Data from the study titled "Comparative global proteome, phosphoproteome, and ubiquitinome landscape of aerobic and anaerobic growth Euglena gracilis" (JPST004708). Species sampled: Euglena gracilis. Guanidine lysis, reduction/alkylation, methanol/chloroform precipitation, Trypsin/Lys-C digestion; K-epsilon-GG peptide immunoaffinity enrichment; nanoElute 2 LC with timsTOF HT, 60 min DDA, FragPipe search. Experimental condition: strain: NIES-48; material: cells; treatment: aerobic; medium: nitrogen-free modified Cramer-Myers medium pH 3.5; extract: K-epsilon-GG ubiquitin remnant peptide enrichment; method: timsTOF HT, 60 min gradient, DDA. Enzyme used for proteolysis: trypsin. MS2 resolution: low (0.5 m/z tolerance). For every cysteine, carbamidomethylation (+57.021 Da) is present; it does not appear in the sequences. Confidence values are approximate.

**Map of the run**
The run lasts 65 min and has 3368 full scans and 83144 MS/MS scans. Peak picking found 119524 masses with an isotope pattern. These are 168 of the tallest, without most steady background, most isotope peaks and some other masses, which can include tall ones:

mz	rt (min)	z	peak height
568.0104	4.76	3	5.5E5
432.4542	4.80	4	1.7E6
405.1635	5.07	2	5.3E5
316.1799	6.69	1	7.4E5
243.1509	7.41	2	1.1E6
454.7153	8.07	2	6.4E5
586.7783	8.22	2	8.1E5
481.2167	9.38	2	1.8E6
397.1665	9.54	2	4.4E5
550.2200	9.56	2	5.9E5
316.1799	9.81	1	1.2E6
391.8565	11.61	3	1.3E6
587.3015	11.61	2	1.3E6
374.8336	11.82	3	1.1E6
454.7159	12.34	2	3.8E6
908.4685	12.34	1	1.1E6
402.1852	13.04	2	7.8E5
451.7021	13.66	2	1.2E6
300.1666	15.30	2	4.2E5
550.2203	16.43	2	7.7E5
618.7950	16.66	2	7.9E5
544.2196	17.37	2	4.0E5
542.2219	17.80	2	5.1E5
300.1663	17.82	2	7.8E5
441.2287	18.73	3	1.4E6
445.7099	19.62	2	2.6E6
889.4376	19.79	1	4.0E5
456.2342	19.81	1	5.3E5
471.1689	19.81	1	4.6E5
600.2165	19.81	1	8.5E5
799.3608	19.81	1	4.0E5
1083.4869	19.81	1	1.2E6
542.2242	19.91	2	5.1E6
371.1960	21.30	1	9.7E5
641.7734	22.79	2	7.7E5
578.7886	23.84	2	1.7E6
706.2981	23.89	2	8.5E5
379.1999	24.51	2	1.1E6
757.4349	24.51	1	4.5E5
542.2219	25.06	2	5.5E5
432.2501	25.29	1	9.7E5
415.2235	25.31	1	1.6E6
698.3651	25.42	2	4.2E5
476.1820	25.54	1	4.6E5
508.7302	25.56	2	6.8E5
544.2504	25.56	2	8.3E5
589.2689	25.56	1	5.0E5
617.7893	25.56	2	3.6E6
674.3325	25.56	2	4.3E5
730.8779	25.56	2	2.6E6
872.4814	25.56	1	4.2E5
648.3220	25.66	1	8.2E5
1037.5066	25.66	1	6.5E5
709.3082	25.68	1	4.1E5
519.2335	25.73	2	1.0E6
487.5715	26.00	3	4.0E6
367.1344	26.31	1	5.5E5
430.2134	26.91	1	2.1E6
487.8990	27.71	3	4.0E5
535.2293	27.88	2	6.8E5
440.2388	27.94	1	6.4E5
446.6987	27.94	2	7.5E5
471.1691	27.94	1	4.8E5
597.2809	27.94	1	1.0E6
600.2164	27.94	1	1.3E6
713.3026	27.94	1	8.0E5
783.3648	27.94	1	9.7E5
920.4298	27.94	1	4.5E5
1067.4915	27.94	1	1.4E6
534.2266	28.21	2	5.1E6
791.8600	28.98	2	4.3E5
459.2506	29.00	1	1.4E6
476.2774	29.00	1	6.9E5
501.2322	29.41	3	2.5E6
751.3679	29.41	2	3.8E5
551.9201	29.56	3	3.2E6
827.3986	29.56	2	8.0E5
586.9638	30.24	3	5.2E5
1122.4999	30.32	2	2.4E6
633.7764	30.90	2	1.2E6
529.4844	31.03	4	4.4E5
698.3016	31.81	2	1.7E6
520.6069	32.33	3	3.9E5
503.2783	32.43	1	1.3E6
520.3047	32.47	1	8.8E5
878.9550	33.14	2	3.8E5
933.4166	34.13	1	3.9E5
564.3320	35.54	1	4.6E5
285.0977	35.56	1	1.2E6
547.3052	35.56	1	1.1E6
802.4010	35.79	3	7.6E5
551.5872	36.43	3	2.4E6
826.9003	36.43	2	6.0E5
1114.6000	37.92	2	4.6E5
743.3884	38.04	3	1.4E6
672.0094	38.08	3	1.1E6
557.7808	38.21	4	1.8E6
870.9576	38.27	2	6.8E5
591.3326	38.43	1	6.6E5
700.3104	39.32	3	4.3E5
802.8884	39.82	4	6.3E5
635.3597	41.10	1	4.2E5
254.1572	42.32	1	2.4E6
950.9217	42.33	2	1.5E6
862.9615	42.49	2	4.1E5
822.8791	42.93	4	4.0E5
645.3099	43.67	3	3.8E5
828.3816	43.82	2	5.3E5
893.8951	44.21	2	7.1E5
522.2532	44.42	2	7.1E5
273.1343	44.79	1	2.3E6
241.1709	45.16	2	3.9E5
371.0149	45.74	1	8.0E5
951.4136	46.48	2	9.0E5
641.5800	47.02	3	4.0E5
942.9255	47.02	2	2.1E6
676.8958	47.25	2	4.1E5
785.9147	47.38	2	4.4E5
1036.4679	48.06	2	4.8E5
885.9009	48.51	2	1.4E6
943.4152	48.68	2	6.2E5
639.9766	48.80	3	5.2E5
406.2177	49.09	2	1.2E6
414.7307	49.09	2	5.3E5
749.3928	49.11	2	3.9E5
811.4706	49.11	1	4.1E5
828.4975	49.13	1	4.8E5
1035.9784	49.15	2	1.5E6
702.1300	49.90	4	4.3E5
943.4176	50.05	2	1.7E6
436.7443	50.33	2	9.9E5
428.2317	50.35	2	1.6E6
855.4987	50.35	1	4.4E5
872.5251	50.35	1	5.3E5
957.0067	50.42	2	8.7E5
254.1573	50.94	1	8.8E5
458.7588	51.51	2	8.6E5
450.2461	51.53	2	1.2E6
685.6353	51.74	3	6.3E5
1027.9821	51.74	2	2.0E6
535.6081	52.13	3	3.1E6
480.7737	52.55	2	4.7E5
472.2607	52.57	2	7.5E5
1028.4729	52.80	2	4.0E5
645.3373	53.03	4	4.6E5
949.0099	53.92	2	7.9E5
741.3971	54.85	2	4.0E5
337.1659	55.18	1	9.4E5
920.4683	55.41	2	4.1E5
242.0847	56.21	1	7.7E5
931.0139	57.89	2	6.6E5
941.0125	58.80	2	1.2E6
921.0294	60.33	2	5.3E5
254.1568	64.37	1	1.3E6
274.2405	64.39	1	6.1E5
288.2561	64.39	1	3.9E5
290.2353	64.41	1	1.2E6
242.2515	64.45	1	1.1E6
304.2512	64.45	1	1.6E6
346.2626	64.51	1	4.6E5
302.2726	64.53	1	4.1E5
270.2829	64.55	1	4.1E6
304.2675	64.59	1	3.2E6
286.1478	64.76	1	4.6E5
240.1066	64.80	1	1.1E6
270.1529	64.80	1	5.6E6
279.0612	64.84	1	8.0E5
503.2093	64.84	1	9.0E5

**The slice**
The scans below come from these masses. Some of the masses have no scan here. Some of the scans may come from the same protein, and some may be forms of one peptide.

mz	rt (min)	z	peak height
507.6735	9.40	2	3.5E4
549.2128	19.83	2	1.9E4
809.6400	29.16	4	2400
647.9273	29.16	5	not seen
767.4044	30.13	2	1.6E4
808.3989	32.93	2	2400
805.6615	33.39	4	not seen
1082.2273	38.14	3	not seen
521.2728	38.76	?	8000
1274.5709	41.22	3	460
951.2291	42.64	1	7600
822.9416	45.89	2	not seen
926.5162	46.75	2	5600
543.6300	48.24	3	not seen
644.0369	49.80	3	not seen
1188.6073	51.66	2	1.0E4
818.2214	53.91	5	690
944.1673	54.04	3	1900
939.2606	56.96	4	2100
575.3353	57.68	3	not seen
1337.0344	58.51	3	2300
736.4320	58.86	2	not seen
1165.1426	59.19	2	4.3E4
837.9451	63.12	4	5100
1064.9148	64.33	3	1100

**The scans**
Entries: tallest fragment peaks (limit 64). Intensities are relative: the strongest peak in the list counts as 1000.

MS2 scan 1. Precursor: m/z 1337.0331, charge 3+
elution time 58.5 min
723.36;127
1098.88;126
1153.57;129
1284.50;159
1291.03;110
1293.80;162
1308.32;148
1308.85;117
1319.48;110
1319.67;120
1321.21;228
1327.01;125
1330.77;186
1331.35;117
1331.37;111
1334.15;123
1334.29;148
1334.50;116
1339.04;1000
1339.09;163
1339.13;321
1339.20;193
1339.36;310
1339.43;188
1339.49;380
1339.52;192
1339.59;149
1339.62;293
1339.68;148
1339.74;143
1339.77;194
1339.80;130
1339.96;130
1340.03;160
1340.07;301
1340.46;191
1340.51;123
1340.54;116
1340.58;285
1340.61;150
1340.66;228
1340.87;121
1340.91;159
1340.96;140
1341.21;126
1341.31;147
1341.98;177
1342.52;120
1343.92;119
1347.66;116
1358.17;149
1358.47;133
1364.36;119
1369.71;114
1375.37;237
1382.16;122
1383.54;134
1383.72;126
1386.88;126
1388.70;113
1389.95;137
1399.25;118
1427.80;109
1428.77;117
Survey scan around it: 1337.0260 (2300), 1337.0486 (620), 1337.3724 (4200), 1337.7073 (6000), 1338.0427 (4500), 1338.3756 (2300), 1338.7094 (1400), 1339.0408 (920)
Peak labels: none made
Matches: not identified

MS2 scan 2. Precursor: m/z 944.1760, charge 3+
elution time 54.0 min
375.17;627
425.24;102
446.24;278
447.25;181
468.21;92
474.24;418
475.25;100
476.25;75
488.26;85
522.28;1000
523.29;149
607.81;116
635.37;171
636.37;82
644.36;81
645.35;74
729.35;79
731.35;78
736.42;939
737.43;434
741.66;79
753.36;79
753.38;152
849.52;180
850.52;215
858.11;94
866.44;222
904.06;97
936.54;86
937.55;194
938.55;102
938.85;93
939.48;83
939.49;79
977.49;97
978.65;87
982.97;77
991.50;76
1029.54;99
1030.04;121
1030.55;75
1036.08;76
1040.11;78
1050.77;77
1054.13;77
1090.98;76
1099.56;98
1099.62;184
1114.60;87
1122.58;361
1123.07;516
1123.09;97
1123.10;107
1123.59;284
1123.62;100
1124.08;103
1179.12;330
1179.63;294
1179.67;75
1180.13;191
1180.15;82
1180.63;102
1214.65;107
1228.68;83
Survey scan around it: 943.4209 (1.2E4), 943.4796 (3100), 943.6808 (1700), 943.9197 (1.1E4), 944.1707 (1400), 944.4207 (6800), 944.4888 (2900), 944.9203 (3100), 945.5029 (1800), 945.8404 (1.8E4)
Peak labels: 425.24: y3 +IHR, 522.28: y4 +P, 635.37: y5 +L, 736.42: y6 +T, 849.52: y7 +I, 936.54: y8 +S, 1099.62: y9 +Y, 1214.65: y10 +D, 607.81: y10²⁺, 1030.04: y18²⁺, 1123.07: y20²⁺ +GE, 1179.12: y21²⁺ +L, 1228.68: y22²⁺ +V, 375.17: b3 +IFN, 474.24: b4 +V, 644.36: b6 +LG, 866.44: b16²⁺, 991.50: b18²⁺ +YS, 446.24: a4, 475.25: b4 13C, 523.29: y4 13C, 636.37: y5 13C, 737.43: y6 13C
Matches:
1. IFNVLGESVDKMGLIDYSITLPIHR: 0.99
Source protein: ATP synthase subunit beta, chloroplastic (atpB, P31476, Euglena gracilis)

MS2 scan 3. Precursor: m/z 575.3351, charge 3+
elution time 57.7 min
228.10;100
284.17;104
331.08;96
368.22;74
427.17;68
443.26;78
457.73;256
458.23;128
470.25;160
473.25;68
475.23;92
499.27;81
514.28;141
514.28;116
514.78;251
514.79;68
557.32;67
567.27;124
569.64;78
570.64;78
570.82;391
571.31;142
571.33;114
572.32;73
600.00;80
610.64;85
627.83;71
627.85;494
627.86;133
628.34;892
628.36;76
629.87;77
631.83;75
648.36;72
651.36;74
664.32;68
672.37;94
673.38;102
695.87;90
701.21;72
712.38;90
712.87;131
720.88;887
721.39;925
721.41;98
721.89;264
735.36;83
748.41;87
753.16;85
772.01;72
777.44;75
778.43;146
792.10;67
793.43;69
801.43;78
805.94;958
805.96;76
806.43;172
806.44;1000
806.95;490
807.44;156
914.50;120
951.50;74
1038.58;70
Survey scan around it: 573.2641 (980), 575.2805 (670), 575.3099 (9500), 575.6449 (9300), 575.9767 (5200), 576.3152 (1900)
Peak labels: 672.37: y5, 801.43: y6 +E, 914.50: y7 +L, 457.73: y7²⁺, 514.78: y8²⁺ +L, 570.82: y9²⁺ +L, 628.34: y10²⁺ +N, 721.39: y11²⁺ +W, 777.44: y12²⁺ +L, 806.44: y13²⁺ +G, 284.17: b3 +IGL, 470.25: b4 +W, 557.32: y4-H2O, 567.27: b5-NH3, 793.43: b7-NH3
Matches:
1. IGLWNLLLEPFRPR: 0.99
Source protein: Protoporphyrinogen oxidase (F5BT23, Euglena gracilis)

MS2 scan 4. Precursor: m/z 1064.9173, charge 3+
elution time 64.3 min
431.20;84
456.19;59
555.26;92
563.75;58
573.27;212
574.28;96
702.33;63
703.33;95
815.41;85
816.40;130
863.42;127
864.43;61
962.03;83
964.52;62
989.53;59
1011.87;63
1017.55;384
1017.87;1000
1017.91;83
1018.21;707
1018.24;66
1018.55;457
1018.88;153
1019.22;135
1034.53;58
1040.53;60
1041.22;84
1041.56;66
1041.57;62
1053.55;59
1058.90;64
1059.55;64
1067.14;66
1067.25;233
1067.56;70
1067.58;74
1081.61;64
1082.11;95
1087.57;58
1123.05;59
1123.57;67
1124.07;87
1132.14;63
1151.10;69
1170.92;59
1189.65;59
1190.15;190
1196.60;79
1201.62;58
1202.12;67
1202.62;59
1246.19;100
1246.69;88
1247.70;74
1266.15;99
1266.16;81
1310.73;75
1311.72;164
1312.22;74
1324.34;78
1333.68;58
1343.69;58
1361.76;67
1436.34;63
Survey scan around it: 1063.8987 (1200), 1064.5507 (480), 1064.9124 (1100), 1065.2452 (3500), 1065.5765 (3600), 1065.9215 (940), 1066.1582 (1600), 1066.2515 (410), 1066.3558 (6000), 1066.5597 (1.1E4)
Peak labels: 1343.69: y12, 1017.55: y18²⁺, 1082.11: y19²⁺ +Q, 1132.14: y20²⁺ +T, 1189.65: y21²⁺ +D, 1246.19: y22²⁺ +L, 1310.73: y23²⁺ +E, 1041.22: y28³⁺, 573.27: b6, 702.33: b7 +E, 815.41: b8 +L, 1124.07: b21²⁺, 456.19: b5-H2O, 555.26: b6-H2O, 574.28: b6 13C
Matches:
1. AAPSFVELDTQLSIFETGIKVVDLLAPYR: 0.90
Source protein: ATP synthase subunit beta, chloroplastic (atpB, P31476, Euglena gracilis)

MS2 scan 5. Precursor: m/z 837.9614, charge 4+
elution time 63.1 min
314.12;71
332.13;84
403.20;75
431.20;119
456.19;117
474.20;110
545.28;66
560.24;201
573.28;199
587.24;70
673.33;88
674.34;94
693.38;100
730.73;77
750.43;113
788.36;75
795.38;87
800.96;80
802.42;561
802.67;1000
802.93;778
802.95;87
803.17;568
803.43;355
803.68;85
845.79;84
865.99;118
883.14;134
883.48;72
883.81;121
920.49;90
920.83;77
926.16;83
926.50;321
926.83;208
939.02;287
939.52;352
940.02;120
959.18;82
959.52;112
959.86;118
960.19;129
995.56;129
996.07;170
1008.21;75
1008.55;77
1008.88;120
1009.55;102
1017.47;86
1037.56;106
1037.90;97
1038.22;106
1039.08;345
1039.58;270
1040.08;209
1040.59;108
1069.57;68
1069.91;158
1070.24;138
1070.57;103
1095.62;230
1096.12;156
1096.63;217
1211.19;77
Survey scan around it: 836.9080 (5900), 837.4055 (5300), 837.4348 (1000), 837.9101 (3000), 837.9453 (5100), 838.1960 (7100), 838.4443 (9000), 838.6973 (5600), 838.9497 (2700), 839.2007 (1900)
Peak labels: 750.43: y13²⁺, 800.96: y14²⁺ +T, 939.52: y16²⁺ +FE, 996.07: y17²⁺ +I, 1039.08: y18²⁺ +S, 693.38: y18³⁺, 1095.62: y19²⁺ +L, 730.73: y19³⁺, 845.79: y22³⁺ +DTQ, 883.48: y23³⁺ +L, 926.50: y24³⁺ +E, 959.52: y25³⁺ +V, 1008.55: y26³⁺ +F, 1037.56: y27³⁺ +S, 1069.91: y28³⁺ +P, 474.20: b5, 573.28: b6 +V, 314.12: y2-NH3, 456.19: b5-H2O, 545.28: a6, 865.99: y15²⁺ or b16-H2O²⁺
Matches:
1. AAPSFVELDTQLSIFETGIKVVDLLAPYRR: 0.99
Source protein: ATP synthase subunit beta, chloroplastic (atpB, P31476, Euglena gracilis)

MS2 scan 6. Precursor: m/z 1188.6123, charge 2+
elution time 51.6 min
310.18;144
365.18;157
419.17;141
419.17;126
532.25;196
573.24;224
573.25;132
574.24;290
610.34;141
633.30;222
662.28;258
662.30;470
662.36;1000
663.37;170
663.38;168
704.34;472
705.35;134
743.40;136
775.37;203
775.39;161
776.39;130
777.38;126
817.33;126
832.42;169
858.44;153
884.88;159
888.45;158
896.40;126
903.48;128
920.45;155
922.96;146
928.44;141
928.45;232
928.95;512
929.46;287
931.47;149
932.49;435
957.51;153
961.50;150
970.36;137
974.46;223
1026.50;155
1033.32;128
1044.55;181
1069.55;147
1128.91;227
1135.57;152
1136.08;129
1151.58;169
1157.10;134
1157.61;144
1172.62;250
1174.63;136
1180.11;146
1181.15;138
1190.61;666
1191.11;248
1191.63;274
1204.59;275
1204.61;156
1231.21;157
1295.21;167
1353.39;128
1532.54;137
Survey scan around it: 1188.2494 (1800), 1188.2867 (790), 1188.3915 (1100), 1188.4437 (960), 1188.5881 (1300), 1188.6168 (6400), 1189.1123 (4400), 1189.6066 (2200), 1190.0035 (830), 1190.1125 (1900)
Peak labels: 365.18: y3 +FAK, 662.36: y6 +PSL, 1204.59: y10, 922.96: y17²⁺, 419.17: b4, 532.25: b5 +I, 633.30: b6 +T, 704.34: b7 +A, 775.37: b8 +A, 832.42: b9 +G, 931.47: b10 +V, 1172.62: b12 +QI, 903.48: a10, 663.37: y6 13C, 705.35: b7 13C
Matches:
1. ISAM[+15.9949]ITAAGVQIESYYPSLFAK: 0.90
Source protein: 60S large subunit ribosomal protein P1 (A0A7L5NT36, Euglena gracilis)

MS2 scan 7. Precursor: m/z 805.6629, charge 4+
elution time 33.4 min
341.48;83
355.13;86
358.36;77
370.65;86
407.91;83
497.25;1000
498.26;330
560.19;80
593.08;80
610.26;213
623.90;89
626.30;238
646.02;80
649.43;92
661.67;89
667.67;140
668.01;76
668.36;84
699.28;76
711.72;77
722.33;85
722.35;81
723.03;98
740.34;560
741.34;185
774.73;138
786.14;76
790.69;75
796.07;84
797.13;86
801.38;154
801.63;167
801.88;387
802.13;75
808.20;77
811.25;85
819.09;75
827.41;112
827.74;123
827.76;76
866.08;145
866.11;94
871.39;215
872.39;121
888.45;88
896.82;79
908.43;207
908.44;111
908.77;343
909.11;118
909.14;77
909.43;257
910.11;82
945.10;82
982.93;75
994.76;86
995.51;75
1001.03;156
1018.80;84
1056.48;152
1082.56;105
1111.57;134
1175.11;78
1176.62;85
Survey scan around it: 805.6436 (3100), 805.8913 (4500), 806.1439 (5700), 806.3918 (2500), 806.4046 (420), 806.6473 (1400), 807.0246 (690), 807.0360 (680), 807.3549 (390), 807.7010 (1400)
Peak labels: 497.25: y5, 626.30: y6 +E, 740.34: y7 +N, 370.65: y7²⁺, 1056.48: y10 +GQM, 610.26: y11²⁺ +Y, 982.93: y26³⁺, 888.45: b16²⁺, 1001.03: b18²⁺ +LI, 1082.56: b19²⁺ +Y, 1111.57: b20²⁺ +G, 827.74: b22³⁺ +QM, 908.77: b24³⁺ +NE, 355.13: b4-H2O, 722.33: y7-H2O or b19³⁺, 871.39: y8 or b8, 801.38: prec-H2O⁴⁺, 498.26: y5 13C, 741.34: y7 13C
Matches:
1. ESGVINDRNFKESKVALIYGQMNEPPGAR: 0.90
Source protein: ATP synthase subunit beta, chloroplastic (atpB, P31476, Euglena gracilis)

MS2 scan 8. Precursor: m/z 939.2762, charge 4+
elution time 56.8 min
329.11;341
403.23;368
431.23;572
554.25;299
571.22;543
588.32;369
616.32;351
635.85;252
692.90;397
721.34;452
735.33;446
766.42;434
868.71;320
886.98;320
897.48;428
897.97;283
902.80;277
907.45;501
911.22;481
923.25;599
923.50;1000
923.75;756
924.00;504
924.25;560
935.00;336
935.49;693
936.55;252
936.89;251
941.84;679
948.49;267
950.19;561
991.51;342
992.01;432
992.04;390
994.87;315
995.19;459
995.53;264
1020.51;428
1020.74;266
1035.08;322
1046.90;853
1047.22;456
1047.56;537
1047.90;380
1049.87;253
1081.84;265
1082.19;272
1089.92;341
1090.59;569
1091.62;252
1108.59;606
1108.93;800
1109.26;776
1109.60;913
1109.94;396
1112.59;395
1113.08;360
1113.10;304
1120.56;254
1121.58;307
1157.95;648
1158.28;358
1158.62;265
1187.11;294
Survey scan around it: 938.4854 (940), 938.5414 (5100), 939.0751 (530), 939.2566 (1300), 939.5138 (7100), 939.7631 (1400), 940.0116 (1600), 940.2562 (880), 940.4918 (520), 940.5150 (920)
Peak labels: 721.34: y7, 907.45: y9 +SV, 1120.56: y12 +GGV, 991.51: y20²⁺, 1112.59: y22²⁺ +EL, 995.19: y29³⁺, 1047.22: y31³⁺ +GV, 1089.92: y33³⁺ +GA, 1108.93: y34³⁺ +G, 431.23: b4, 616.32: b7 +GGA, 635.85: b14²⁺, 886.98: b18²⁺, 897.97: b27³⁺
Matches:
1. IGLFGGAGVGKTVLIM[+15.9949]ELINNIAKAHGGVSVFGGVGER: 0.90
Source protein: ATP synthase subunit beta, chloroplastic (atpB, P31476, Euglena gracilis)

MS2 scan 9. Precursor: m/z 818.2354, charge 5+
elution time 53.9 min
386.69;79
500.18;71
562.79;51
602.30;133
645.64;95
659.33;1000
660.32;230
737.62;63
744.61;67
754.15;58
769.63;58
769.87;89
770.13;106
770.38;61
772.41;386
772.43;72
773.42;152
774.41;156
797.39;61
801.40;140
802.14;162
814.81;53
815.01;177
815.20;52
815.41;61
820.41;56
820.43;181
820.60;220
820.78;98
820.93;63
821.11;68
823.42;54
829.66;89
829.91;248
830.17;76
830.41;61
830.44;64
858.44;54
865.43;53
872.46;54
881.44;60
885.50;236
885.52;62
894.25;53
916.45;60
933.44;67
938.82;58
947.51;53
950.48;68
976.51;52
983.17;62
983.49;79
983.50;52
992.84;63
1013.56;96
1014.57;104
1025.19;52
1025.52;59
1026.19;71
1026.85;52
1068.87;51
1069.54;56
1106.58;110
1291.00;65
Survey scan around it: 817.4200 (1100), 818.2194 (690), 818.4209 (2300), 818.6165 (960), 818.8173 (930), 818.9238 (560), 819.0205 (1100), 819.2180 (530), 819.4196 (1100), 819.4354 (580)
Peak labels: 602.30: y5, 659.33: y6 +G, 772.41: y7 +L, 386.69: y7²⁺, 885.50: y8 +L, 1013.56: y9 +Q, 1014.57: y27³⁺, 820.43: b7, 933.44: b8 +L, 820.60: b22³⁺, 916.45: b8-NH3, 660.32: y6 13C
Matches:
1. MPNIYNSLLIEGKTESGDRLKVVCEVQQLLGDNVVR: 0.90
Source protein: ATP synthase subunit beta, chloroplastic (atpB, P31476, Euglena gracilis)

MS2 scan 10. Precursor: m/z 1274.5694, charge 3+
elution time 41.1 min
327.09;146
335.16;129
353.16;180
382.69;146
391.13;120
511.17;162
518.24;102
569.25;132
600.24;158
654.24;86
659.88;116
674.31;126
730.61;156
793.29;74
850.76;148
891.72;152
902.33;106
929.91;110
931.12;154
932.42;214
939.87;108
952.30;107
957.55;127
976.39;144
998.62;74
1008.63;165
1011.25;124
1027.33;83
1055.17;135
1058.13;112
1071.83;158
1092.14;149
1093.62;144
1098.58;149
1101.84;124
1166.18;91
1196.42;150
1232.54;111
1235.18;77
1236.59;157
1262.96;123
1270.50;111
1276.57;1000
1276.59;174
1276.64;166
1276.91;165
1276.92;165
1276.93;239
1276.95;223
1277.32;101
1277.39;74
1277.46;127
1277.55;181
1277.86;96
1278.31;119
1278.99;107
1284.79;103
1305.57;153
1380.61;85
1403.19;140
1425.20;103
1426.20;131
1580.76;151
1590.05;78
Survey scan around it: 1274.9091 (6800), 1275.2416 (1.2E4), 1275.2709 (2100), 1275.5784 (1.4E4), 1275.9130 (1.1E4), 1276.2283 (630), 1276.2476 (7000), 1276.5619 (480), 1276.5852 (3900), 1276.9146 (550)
Peak labels: none made
Matches: no reliable match

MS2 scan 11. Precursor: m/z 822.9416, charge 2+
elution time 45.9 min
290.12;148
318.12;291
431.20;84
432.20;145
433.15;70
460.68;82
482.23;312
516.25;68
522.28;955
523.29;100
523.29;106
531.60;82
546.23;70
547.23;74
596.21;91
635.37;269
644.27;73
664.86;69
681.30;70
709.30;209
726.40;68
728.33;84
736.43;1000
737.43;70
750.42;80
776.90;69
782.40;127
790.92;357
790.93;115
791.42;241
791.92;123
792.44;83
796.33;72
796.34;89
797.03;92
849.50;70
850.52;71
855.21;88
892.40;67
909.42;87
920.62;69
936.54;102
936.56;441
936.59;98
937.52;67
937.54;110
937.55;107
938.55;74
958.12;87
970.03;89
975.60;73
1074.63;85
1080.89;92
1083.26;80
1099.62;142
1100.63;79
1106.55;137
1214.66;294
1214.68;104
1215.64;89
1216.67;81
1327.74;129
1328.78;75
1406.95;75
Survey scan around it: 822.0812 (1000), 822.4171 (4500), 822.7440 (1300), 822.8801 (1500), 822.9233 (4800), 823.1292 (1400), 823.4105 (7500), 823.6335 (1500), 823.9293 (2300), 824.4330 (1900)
Against scan 2, this peptide measures about 1185.64 Da lighter. Recurring here: that scan's y4, y5, y6, y7, y8, y9 and y10.
Peak labels: 522.28: y4, 635.37: y5 +L, 736.43: y6 +T, 849.50: y7 +I, 936.56: y8 +S, 1099.62: y9 +Y, 1214.66: y10 +D, 1327.74: y11 +I, 664.86: y11²⁺, 318.12: b3 +M[+15.9949]GL, 431.20: b4 +I, 546.23: b5 +D, 709.30: b6 +Y, 796.34: b7 +S, 909.42: b8 +I, 892.40: b8-NH3, 290.12: a3, 681.30: a6, 523.29: y4 13C, 737.43: y6 13C, 1100.63: y9 13C, 1328.78: y11 13C
Matches:
1. M[+15.9949]GLIDYSITLPIHR: 0.99
Source protein: ATP synthase subunit beta, chloroplastic (atpB, P31476, Euglena gracilis)

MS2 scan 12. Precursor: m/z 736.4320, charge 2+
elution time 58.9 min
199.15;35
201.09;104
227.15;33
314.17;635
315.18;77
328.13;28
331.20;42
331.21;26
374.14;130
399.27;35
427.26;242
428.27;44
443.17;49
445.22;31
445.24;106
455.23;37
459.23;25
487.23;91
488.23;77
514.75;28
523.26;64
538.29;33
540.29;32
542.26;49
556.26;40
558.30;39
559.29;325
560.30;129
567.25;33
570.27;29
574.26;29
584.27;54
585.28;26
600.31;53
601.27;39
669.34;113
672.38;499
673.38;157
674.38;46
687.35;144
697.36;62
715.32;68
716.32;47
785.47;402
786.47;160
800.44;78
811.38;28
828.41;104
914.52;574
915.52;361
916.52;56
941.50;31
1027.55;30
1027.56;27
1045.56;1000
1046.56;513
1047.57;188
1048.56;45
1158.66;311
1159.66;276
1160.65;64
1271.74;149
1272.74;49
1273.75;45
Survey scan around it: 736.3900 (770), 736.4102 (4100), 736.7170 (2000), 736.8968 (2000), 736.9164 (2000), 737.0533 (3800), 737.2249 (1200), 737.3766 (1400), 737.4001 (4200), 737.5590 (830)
Peak labels: 331.20: y3 +IAK, 445.24: y4 +N, 559.29: y5 +N, 672.38: y6 +I, 785.47: y7 +L, 914.52: y8 +E, 1045.56: y9 +M, 523.26: y9²⁺, 1158.66: y10 +I, 1271.74: y11 +L, 201.09: b2 +TV, 314.17: b3 +L, 427.26: b4 +I, 558.30: b5 +M, 687.35: b6 +E, 800.44: b7 +L, 542.26: y5-NH3, 540.29: b5-H2O, 669.34: b6-H2O, 399.27: a4, 560.30: y5 13C, 673.38: y6 13C, 786.47: y7 13C, 915.52: y8 13C, 1046.56: y9 13C, 1159.66: y10 13C, 1272.74: y11 13C
Matches:
1. TVLIMELINNIAK: 0.99
Source protein: ATP synthase subunit beta, chloroplastic (atpB, P31476, Euglena gracilis)

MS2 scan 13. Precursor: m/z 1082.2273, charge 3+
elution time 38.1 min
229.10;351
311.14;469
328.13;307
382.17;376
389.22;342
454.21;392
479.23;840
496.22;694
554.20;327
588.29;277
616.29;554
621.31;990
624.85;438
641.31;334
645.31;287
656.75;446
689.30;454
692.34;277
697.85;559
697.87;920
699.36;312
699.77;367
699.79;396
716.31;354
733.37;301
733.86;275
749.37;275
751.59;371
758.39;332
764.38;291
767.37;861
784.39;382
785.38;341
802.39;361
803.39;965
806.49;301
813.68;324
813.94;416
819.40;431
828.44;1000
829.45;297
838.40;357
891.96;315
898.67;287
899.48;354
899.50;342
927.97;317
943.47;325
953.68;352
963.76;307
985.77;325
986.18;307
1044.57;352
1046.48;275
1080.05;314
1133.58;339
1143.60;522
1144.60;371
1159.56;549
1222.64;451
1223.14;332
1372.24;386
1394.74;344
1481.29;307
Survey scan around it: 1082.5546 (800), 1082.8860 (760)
Peak labels: 389.22: y2 +K[+114.0429]K, 828.44: y7, 899.48: y8 +A, 1394.74: y15, 733.86: y16²⁺ +A, 1143.60: y27²⁺, 1222.64: y29²⁺ +SA, 616.29: b6, 802.39: b8 +SV, 1159.56: b13, 819.40: b19²⁺, 588.29: a6, 784.39: b18²⁺ or b8-H2O, 829.45: y7 13C
Matches:
1. NLGSMLSVSAGAAPAPAAAAAAPAAGGAAAPAAEAK[+114.0429]K: 0.70
2. NLGSMLSVSAGAAPAPAAAAAAPAAGGAAAPAAEAKK[+114.0429]: 0.20
Source protein: 60S large subunit ribosomal protein P1 (A0A7L5NT36, Euglena gracilis)

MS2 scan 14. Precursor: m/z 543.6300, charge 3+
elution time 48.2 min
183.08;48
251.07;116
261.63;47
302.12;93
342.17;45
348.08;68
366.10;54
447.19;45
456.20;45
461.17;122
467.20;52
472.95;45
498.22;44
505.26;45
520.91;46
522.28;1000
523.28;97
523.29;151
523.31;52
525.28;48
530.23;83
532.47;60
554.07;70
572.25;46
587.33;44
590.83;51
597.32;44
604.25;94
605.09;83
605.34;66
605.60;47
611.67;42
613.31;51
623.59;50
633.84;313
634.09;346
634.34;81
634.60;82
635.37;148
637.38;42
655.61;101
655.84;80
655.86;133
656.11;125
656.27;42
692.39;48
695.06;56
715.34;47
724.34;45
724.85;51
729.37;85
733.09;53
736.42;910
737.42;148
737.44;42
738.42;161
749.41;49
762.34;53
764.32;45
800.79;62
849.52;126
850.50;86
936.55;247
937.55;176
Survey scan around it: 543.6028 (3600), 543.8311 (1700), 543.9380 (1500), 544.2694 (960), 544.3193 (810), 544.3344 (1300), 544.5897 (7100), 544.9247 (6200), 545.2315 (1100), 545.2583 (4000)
Relative to scan 11, this peptide measures about 16.00 Da lighter. Recurring here: scan 11's y4, y5, y6, y7 and y8. Shifted by that mass: scan 11's b3 to 302.12, b5 to 530.23.
Peak labels: 522.28: y4, 261.63: y4²⁺, 635.37: y5 +L, 736.42: y6 +T, 849.52: y7 +I, 936.55: y8 +S, 749.41: y13²⁺, 302.12: b3 +MGL, 530.23: b5 +ID, 447.19: b8²⁺ +YSI, 505.26: y4-NH3, 762.34: b7-H2O, 655.86: y11-NH3²⁺ or y11-H2O²⁺, 523.28: y4 13C, 737.42: y6 13C, 850.50: y7 13C, 937.55: y8 13C
Matches:
1. MGLIDYSITLPIHR: 0.99
Source protein: ATP synthase subunit beta, chloroplastic (atpB, P31476, Euglena gracilis)

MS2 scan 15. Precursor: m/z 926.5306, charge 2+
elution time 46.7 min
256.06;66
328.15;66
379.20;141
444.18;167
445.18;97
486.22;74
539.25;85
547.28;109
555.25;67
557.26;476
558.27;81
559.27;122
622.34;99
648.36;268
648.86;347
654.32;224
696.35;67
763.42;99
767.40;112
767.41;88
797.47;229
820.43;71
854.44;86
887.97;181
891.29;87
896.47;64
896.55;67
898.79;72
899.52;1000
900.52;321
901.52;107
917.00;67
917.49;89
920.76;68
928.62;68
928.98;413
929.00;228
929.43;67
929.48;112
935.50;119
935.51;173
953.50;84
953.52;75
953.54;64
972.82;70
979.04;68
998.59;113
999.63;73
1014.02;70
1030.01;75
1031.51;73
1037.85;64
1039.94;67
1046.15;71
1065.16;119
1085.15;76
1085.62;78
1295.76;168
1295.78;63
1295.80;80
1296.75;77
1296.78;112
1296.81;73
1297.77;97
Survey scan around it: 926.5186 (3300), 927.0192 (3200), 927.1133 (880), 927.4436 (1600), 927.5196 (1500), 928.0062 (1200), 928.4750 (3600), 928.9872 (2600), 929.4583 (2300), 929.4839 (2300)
Peak labels: 547.28: y5, 899.52: y9, 998.59: y10 +V, 1085.62: y11 +S, 1295.76: y13 +PL, 648.86: y13²⁺, 763.42: y16²⁺ +TGA, 820.43: y17²⁺ +D, 486.22: b5, 557.26: b6 +A, 654.32: b7 +P, 767.40: b8 +L, 854.44: b9 +S, 953.50: b10 +V, 539.25: b6-H2O, 935.51: b10-H2O, 917.49: prec-H2O²⁺, 558.27: b6 13C, 900.52: y9 13C, 999.63: y10 13C
Matches:
1. VIDTGAPLSVPVGVTTLGR: 0.99
Source protein: ATP synthase subunit beta, chloroplastic (atpB, P31476, Euglena gracilis)

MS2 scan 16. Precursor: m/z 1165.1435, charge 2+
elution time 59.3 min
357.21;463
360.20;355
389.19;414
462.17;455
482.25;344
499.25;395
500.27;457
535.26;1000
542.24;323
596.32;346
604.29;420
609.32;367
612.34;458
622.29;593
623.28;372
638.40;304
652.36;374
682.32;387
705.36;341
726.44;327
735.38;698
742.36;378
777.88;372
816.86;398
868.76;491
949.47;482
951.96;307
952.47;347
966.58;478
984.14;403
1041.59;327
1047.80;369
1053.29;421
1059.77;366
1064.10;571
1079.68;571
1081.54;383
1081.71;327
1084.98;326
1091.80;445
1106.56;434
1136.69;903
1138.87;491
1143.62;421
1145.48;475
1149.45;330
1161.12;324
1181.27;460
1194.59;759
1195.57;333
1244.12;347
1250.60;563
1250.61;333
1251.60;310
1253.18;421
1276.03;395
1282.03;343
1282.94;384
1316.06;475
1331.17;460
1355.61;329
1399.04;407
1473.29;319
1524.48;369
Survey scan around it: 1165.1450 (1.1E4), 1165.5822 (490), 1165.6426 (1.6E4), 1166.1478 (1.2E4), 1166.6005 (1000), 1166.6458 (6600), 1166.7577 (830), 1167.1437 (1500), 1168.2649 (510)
Peak labels: 535.26: y5, 622.29: y6 +S, 735.38: y7 +I, 1250.60: y12, 682.32: y13²⁺ +I, 499.25: b5, 612.34: b6 +I, 966.58: b9 +LQI, 1079.68: b10 +I, 1136.69: b11 +G, 482.25: b5-NH3
Matches:
1. LNTGIILQIIGPVM[+15.9949]DISFPSGK: 0.90
Source protein: ATP synthase subunit beta, chloroplastic (atpB, P31476, Euglena gracilis)

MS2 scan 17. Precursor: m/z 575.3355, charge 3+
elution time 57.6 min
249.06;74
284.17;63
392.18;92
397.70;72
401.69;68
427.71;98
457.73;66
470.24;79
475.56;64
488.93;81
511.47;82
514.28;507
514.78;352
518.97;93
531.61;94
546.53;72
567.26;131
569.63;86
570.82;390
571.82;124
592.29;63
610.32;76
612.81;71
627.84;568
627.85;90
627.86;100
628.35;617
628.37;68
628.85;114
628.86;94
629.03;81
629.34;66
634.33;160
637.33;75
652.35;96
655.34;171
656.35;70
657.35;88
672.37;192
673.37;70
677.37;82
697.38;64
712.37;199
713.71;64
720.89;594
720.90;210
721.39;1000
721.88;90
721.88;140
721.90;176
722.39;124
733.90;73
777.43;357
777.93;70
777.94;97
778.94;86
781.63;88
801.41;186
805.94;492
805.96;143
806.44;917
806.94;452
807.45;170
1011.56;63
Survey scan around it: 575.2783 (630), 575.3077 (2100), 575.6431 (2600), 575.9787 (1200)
Same precursor as scan 3 and at about the same time. Recurring here: that scan's y5, y6, y7²⁺, y9²⁺, y10²⁺, y11²⁺, y12²⁺ and y13²⁺.
Peak labels: 672.37: y5, 801.41: y6 +E, 457.73: y7²⁺ +L, 514.28: y8²⁺ +L, 570.82: y9²⁺ +L, 628.35: y10²⁺ +N, 721.39: y11²⁺ +W, 777.43: y12²⁺ +L, 518.97: y12³⁺, 806.44: y13²⁺ +G, 284.17: b3 +IGL, 470.24: b4 +W, 697.38: b6 +NL, 655.34: y5-NH3, 567.26: b5-NH3, 569.63: prec-H2O³⁺, 656.35: y5-NH3 13C, 673.37: y5 13C
Matches:
1. IGLWNLLLEPFRPR: 0.99
Source protein: Protoporphyrinogen oxidase (F5BT23, Euglena gracilis)

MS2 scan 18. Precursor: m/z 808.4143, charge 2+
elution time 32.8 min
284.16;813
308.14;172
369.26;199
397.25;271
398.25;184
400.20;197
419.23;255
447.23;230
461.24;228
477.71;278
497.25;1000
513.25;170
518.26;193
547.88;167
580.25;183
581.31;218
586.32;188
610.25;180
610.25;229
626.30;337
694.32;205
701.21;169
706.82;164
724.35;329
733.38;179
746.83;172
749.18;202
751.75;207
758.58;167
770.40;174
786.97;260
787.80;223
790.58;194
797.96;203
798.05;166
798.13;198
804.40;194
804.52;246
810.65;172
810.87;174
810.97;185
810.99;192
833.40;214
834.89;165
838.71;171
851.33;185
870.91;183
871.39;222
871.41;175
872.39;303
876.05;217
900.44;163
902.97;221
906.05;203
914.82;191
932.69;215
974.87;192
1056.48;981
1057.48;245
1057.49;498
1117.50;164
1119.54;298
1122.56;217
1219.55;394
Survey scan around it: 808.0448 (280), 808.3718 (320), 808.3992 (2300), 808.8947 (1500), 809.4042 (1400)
Against scan 7, this peptide measures about 1603.81 Da lighter. Shared peaks include that scan's y5, y6, y10 and y11²⁺.
Peak labels: 400.20: y4, 497.25: y5 +P, 626.30: y6 +E, 871.39: y8 +MN, 1056.48: y10 +GQ, 1219.55: y11 +Y, 610.25: y11²⁺, 284.16: b3 +VAL, 397.25: b4 +I, 1119.54: b10, 369.26: a4, 1057.48: y10 13C
Matches:
1. VALIYGQMNEPPGAR: 0.99
Source protein: ATP synthase subunit beta, chloroplastic (atpB, P31476, Euglena gracilis)

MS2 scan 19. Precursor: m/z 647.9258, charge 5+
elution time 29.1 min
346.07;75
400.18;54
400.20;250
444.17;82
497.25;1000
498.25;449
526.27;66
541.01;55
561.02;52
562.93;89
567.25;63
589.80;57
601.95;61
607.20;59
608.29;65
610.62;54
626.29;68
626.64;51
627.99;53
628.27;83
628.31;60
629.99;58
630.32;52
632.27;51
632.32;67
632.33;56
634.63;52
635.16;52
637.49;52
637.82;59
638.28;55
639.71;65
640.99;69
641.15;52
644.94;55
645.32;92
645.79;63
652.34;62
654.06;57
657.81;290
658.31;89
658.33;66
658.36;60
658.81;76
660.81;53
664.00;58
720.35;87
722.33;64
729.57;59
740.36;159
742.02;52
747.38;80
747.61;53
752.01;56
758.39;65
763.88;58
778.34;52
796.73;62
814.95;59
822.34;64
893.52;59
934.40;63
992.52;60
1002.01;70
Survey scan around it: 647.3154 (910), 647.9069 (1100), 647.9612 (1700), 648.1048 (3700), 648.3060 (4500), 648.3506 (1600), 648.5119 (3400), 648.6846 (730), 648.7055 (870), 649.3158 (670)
Against scan 7, this peptide measures about 15.97 Da heavier. Shared peaks include that scan's y5, y6 and y7.
Peak labels: 400.20: y4, 497.25: y5 +P, 626.29: y6 +E, 740.36: y7 +N, 444.17: y8²⁺ +M[+15.9949], 562.93: b15-H2O³⁺ or b15-NH3³⁺, 498.25: y5 13C
Matches:
1. ESGVINDRNFKESKVALIYGQM[+15.9949]NEPPGAR: 0.90
Source protein: ATP synthase subunit beta, chloroplastic (atpB, P31476, Euglena gracilis)

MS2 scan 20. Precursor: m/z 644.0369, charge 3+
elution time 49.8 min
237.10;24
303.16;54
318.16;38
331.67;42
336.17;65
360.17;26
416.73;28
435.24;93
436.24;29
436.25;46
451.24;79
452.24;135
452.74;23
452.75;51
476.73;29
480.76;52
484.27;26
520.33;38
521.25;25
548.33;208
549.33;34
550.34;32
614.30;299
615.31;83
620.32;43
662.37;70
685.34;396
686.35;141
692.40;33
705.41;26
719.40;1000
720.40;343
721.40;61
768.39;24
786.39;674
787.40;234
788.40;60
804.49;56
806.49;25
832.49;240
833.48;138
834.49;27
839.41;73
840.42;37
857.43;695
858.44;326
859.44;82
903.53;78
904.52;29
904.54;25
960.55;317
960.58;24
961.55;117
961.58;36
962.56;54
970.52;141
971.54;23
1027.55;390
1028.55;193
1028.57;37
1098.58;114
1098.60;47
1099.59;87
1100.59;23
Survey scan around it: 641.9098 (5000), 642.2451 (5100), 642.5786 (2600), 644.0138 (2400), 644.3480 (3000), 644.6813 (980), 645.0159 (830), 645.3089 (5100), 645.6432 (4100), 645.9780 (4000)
Peak labels: 451.24: y3 +YLR, 614.30: y4 +Y, 685.34: y5 +A, 786.39: y6 +T, 857.43: y7 +A, 970.52: y8 +L, 1027.55: y9 +G, 1098.58: y10 +A, 237.10: b2 +HV, 336.17: b3 +V, 435.24: b4 +V, 548.33: b5 +L, 303.16: b6²⁺ +G, 662.37: b7 +G, 331.67: b7²⁺, 719.40: b8 +G, 360.17: b8²⁺, 832.49: b9 +L, 416.73: b9²⁺, 903.53: b10 +A, 452.24: b10²⁺, 960.55: b11 +G, 480.76: b11²⁺, 768.39: y6-H2O, 839.41: y7-H2O, 318.16: b3-H2O, 520.33: a5, 436.24: b4 13C, 549.33: b5 13C, 615.31: y4 13C, 686.35: y5 13C, 720.40: b8 13C, 787.40: y6 13C, 833.48: b9 13C, 858.44: y7 13C, 904.52: b10 13C, 971.54: y8 13C, 1028.55: y9 13C
Matches:
1. HVVVLGGGLAGLATAYYLR: 0.99
Source protein: Protoporphyrinogen oxidase (F5BT23, Euglena gracilis)

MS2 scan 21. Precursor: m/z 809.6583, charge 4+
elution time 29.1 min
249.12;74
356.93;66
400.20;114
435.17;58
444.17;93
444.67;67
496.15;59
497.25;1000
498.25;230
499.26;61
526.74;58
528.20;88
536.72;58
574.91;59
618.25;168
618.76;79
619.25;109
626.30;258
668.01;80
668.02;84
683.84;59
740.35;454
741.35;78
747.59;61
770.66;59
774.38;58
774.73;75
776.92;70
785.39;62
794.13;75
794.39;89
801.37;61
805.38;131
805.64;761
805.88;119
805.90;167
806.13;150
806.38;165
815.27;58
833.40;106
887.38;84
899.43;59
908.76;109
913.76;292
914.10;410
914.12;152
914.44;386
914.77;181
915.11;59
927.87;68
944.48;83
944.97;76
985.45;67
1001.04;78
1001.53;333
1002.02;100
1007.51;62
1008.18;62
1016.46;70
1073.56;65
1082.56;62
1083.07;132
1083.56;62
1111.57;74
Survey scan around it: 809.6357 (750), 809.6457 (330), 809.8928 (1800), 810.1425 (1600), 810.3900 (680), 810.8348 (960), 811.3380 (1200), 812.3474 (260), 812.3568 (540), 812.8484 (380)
Same neutral mass as scan 19, in a different charge state and at about the same time. Shared peaks include that scan's y4, y5, y6, y7 and y8²⁺.
Peak labels: 400.20: y4, 497.25: y5 +P, 626.30: y6 +E, 740.35: y7 +N, 887.38: y8 +M[+15.9949], 444.17: y8²⁺, 618.25: y11²⁺ +YGQ, 985.45: b9, 944.48: b17²⁺, 1001.53: b18²⁺ +I, 668.02: b18³⁺, 1083.07: b19²⁺ +Y, 914.10: b24³⁺, 794.39: b14-NH3²⁺ or b14-H2O²⁺, 805.38: prec-H2O⁴⁺, 498.25: y5 13C, 741.35: y7 13C
Matches:
1. ESGVINDRNFKESKVALIYGQM[+15.9949]NEPPGAR: 0.90
Source protein: ATP synthase subunit beta, chloroplastic (atpB, P31476, Euglena gracilis)

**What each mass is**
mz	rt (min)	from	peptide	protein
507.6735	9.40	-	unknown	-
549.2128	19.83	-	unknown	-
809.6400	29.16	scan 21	ESGVINDRNFKESKVALIYGQM[+15.9949]NEPPGAR	atpB
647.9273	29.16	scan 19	ESGVINDRNFKESKVALIYGQM[+15.9949]NEPPGAR	atpB
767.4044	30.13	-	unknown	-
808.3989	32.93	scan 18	VALIYGQMNEPPGAR	atpB
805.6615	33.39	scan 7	ESGVINDRNFKESKVALIYGQMNEPPGAR	atpB
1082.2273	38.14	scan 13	NLGSMLSVSAGAAPAPAAAAAAPAAGGAAAPAAEAK[+114.0429]K (site uncertain)	60S large subunit ribosomal protein P1 (A0A7L5NT36)
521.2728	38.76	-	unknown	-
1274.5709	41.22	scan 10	unknown	-
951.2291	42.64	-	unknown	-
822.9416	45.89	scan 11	M[+15.9949]GLIDYSITLPIHR	atpB
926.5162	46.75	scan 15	VIDTGAPLSVPVGVTTLGR	atpB
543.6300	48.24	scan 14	MGLIDYSITLPIHR	atpB
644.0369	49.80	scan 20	HVVVLGGGLAGLATAYYLR	Protoporphyrinogen oxidase (F5BT23)
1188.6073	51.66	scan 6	ISAM[+15.9949]ITAAGVQIESYYPSLFAK	60S large subunit ribosomal protein P1 (A0A7L5NT36)
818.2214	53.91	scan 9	MPNIYNSLLIEGKTESGDRLKVVCEVQQLLGDNVVR	atpB
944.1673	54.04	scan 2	IFNVLGESVDKMGLIDYSITLPIHR	atpB
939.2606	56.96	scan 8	IGLFGGAGVGKTVLIM[+15.9949]ELINNIAKAHGGVSVFGGVGER	atpB
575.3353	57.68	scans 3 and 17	IGLWNLLLEPFRPR	Protoporphyrinogen oxidase (F5BT23)
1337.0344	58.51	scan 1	unknown	-
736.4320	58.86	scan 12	TVLIMELINNIAK	atpB
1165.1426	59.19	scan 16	LNTGIILQIIGPVM[+15.9949]DISFPSGK	atpB
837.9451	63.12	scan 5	AAPSFVELDTQLSIFETGIKVVDLLAPYRR	atpB
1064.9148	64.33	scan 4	AAPSFVELDTQLSIFETGIKVVDLLAPYR	atpB

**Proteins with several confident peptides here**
- Scans 2, 4, 5, 7, 8, 9, 11, 12, 14, 15, 16, 18, 19 and 21: 11 peptides of ATP synthase subunit beta, chloroplastic (atpB, P31476, Euglena gracilis). These scans cover residues 7-64, 80-153, 157-194 and 207-235 of its 480 residues.
- Scans 3, 17 and 20: 2 peptides of Protoporphyrinogen oxidase (F5BT23, Euglena gracilis). These scans cover residues 7-25 and 115-128 of its 508 residues.
- Scans 6 and 13: 2 peptides of 60S large subunit ribosomal protein P1 (A0A7L5NT36, Euglena gracilis). These scans cover residues 30-51 and 57-93 of its 112 residues.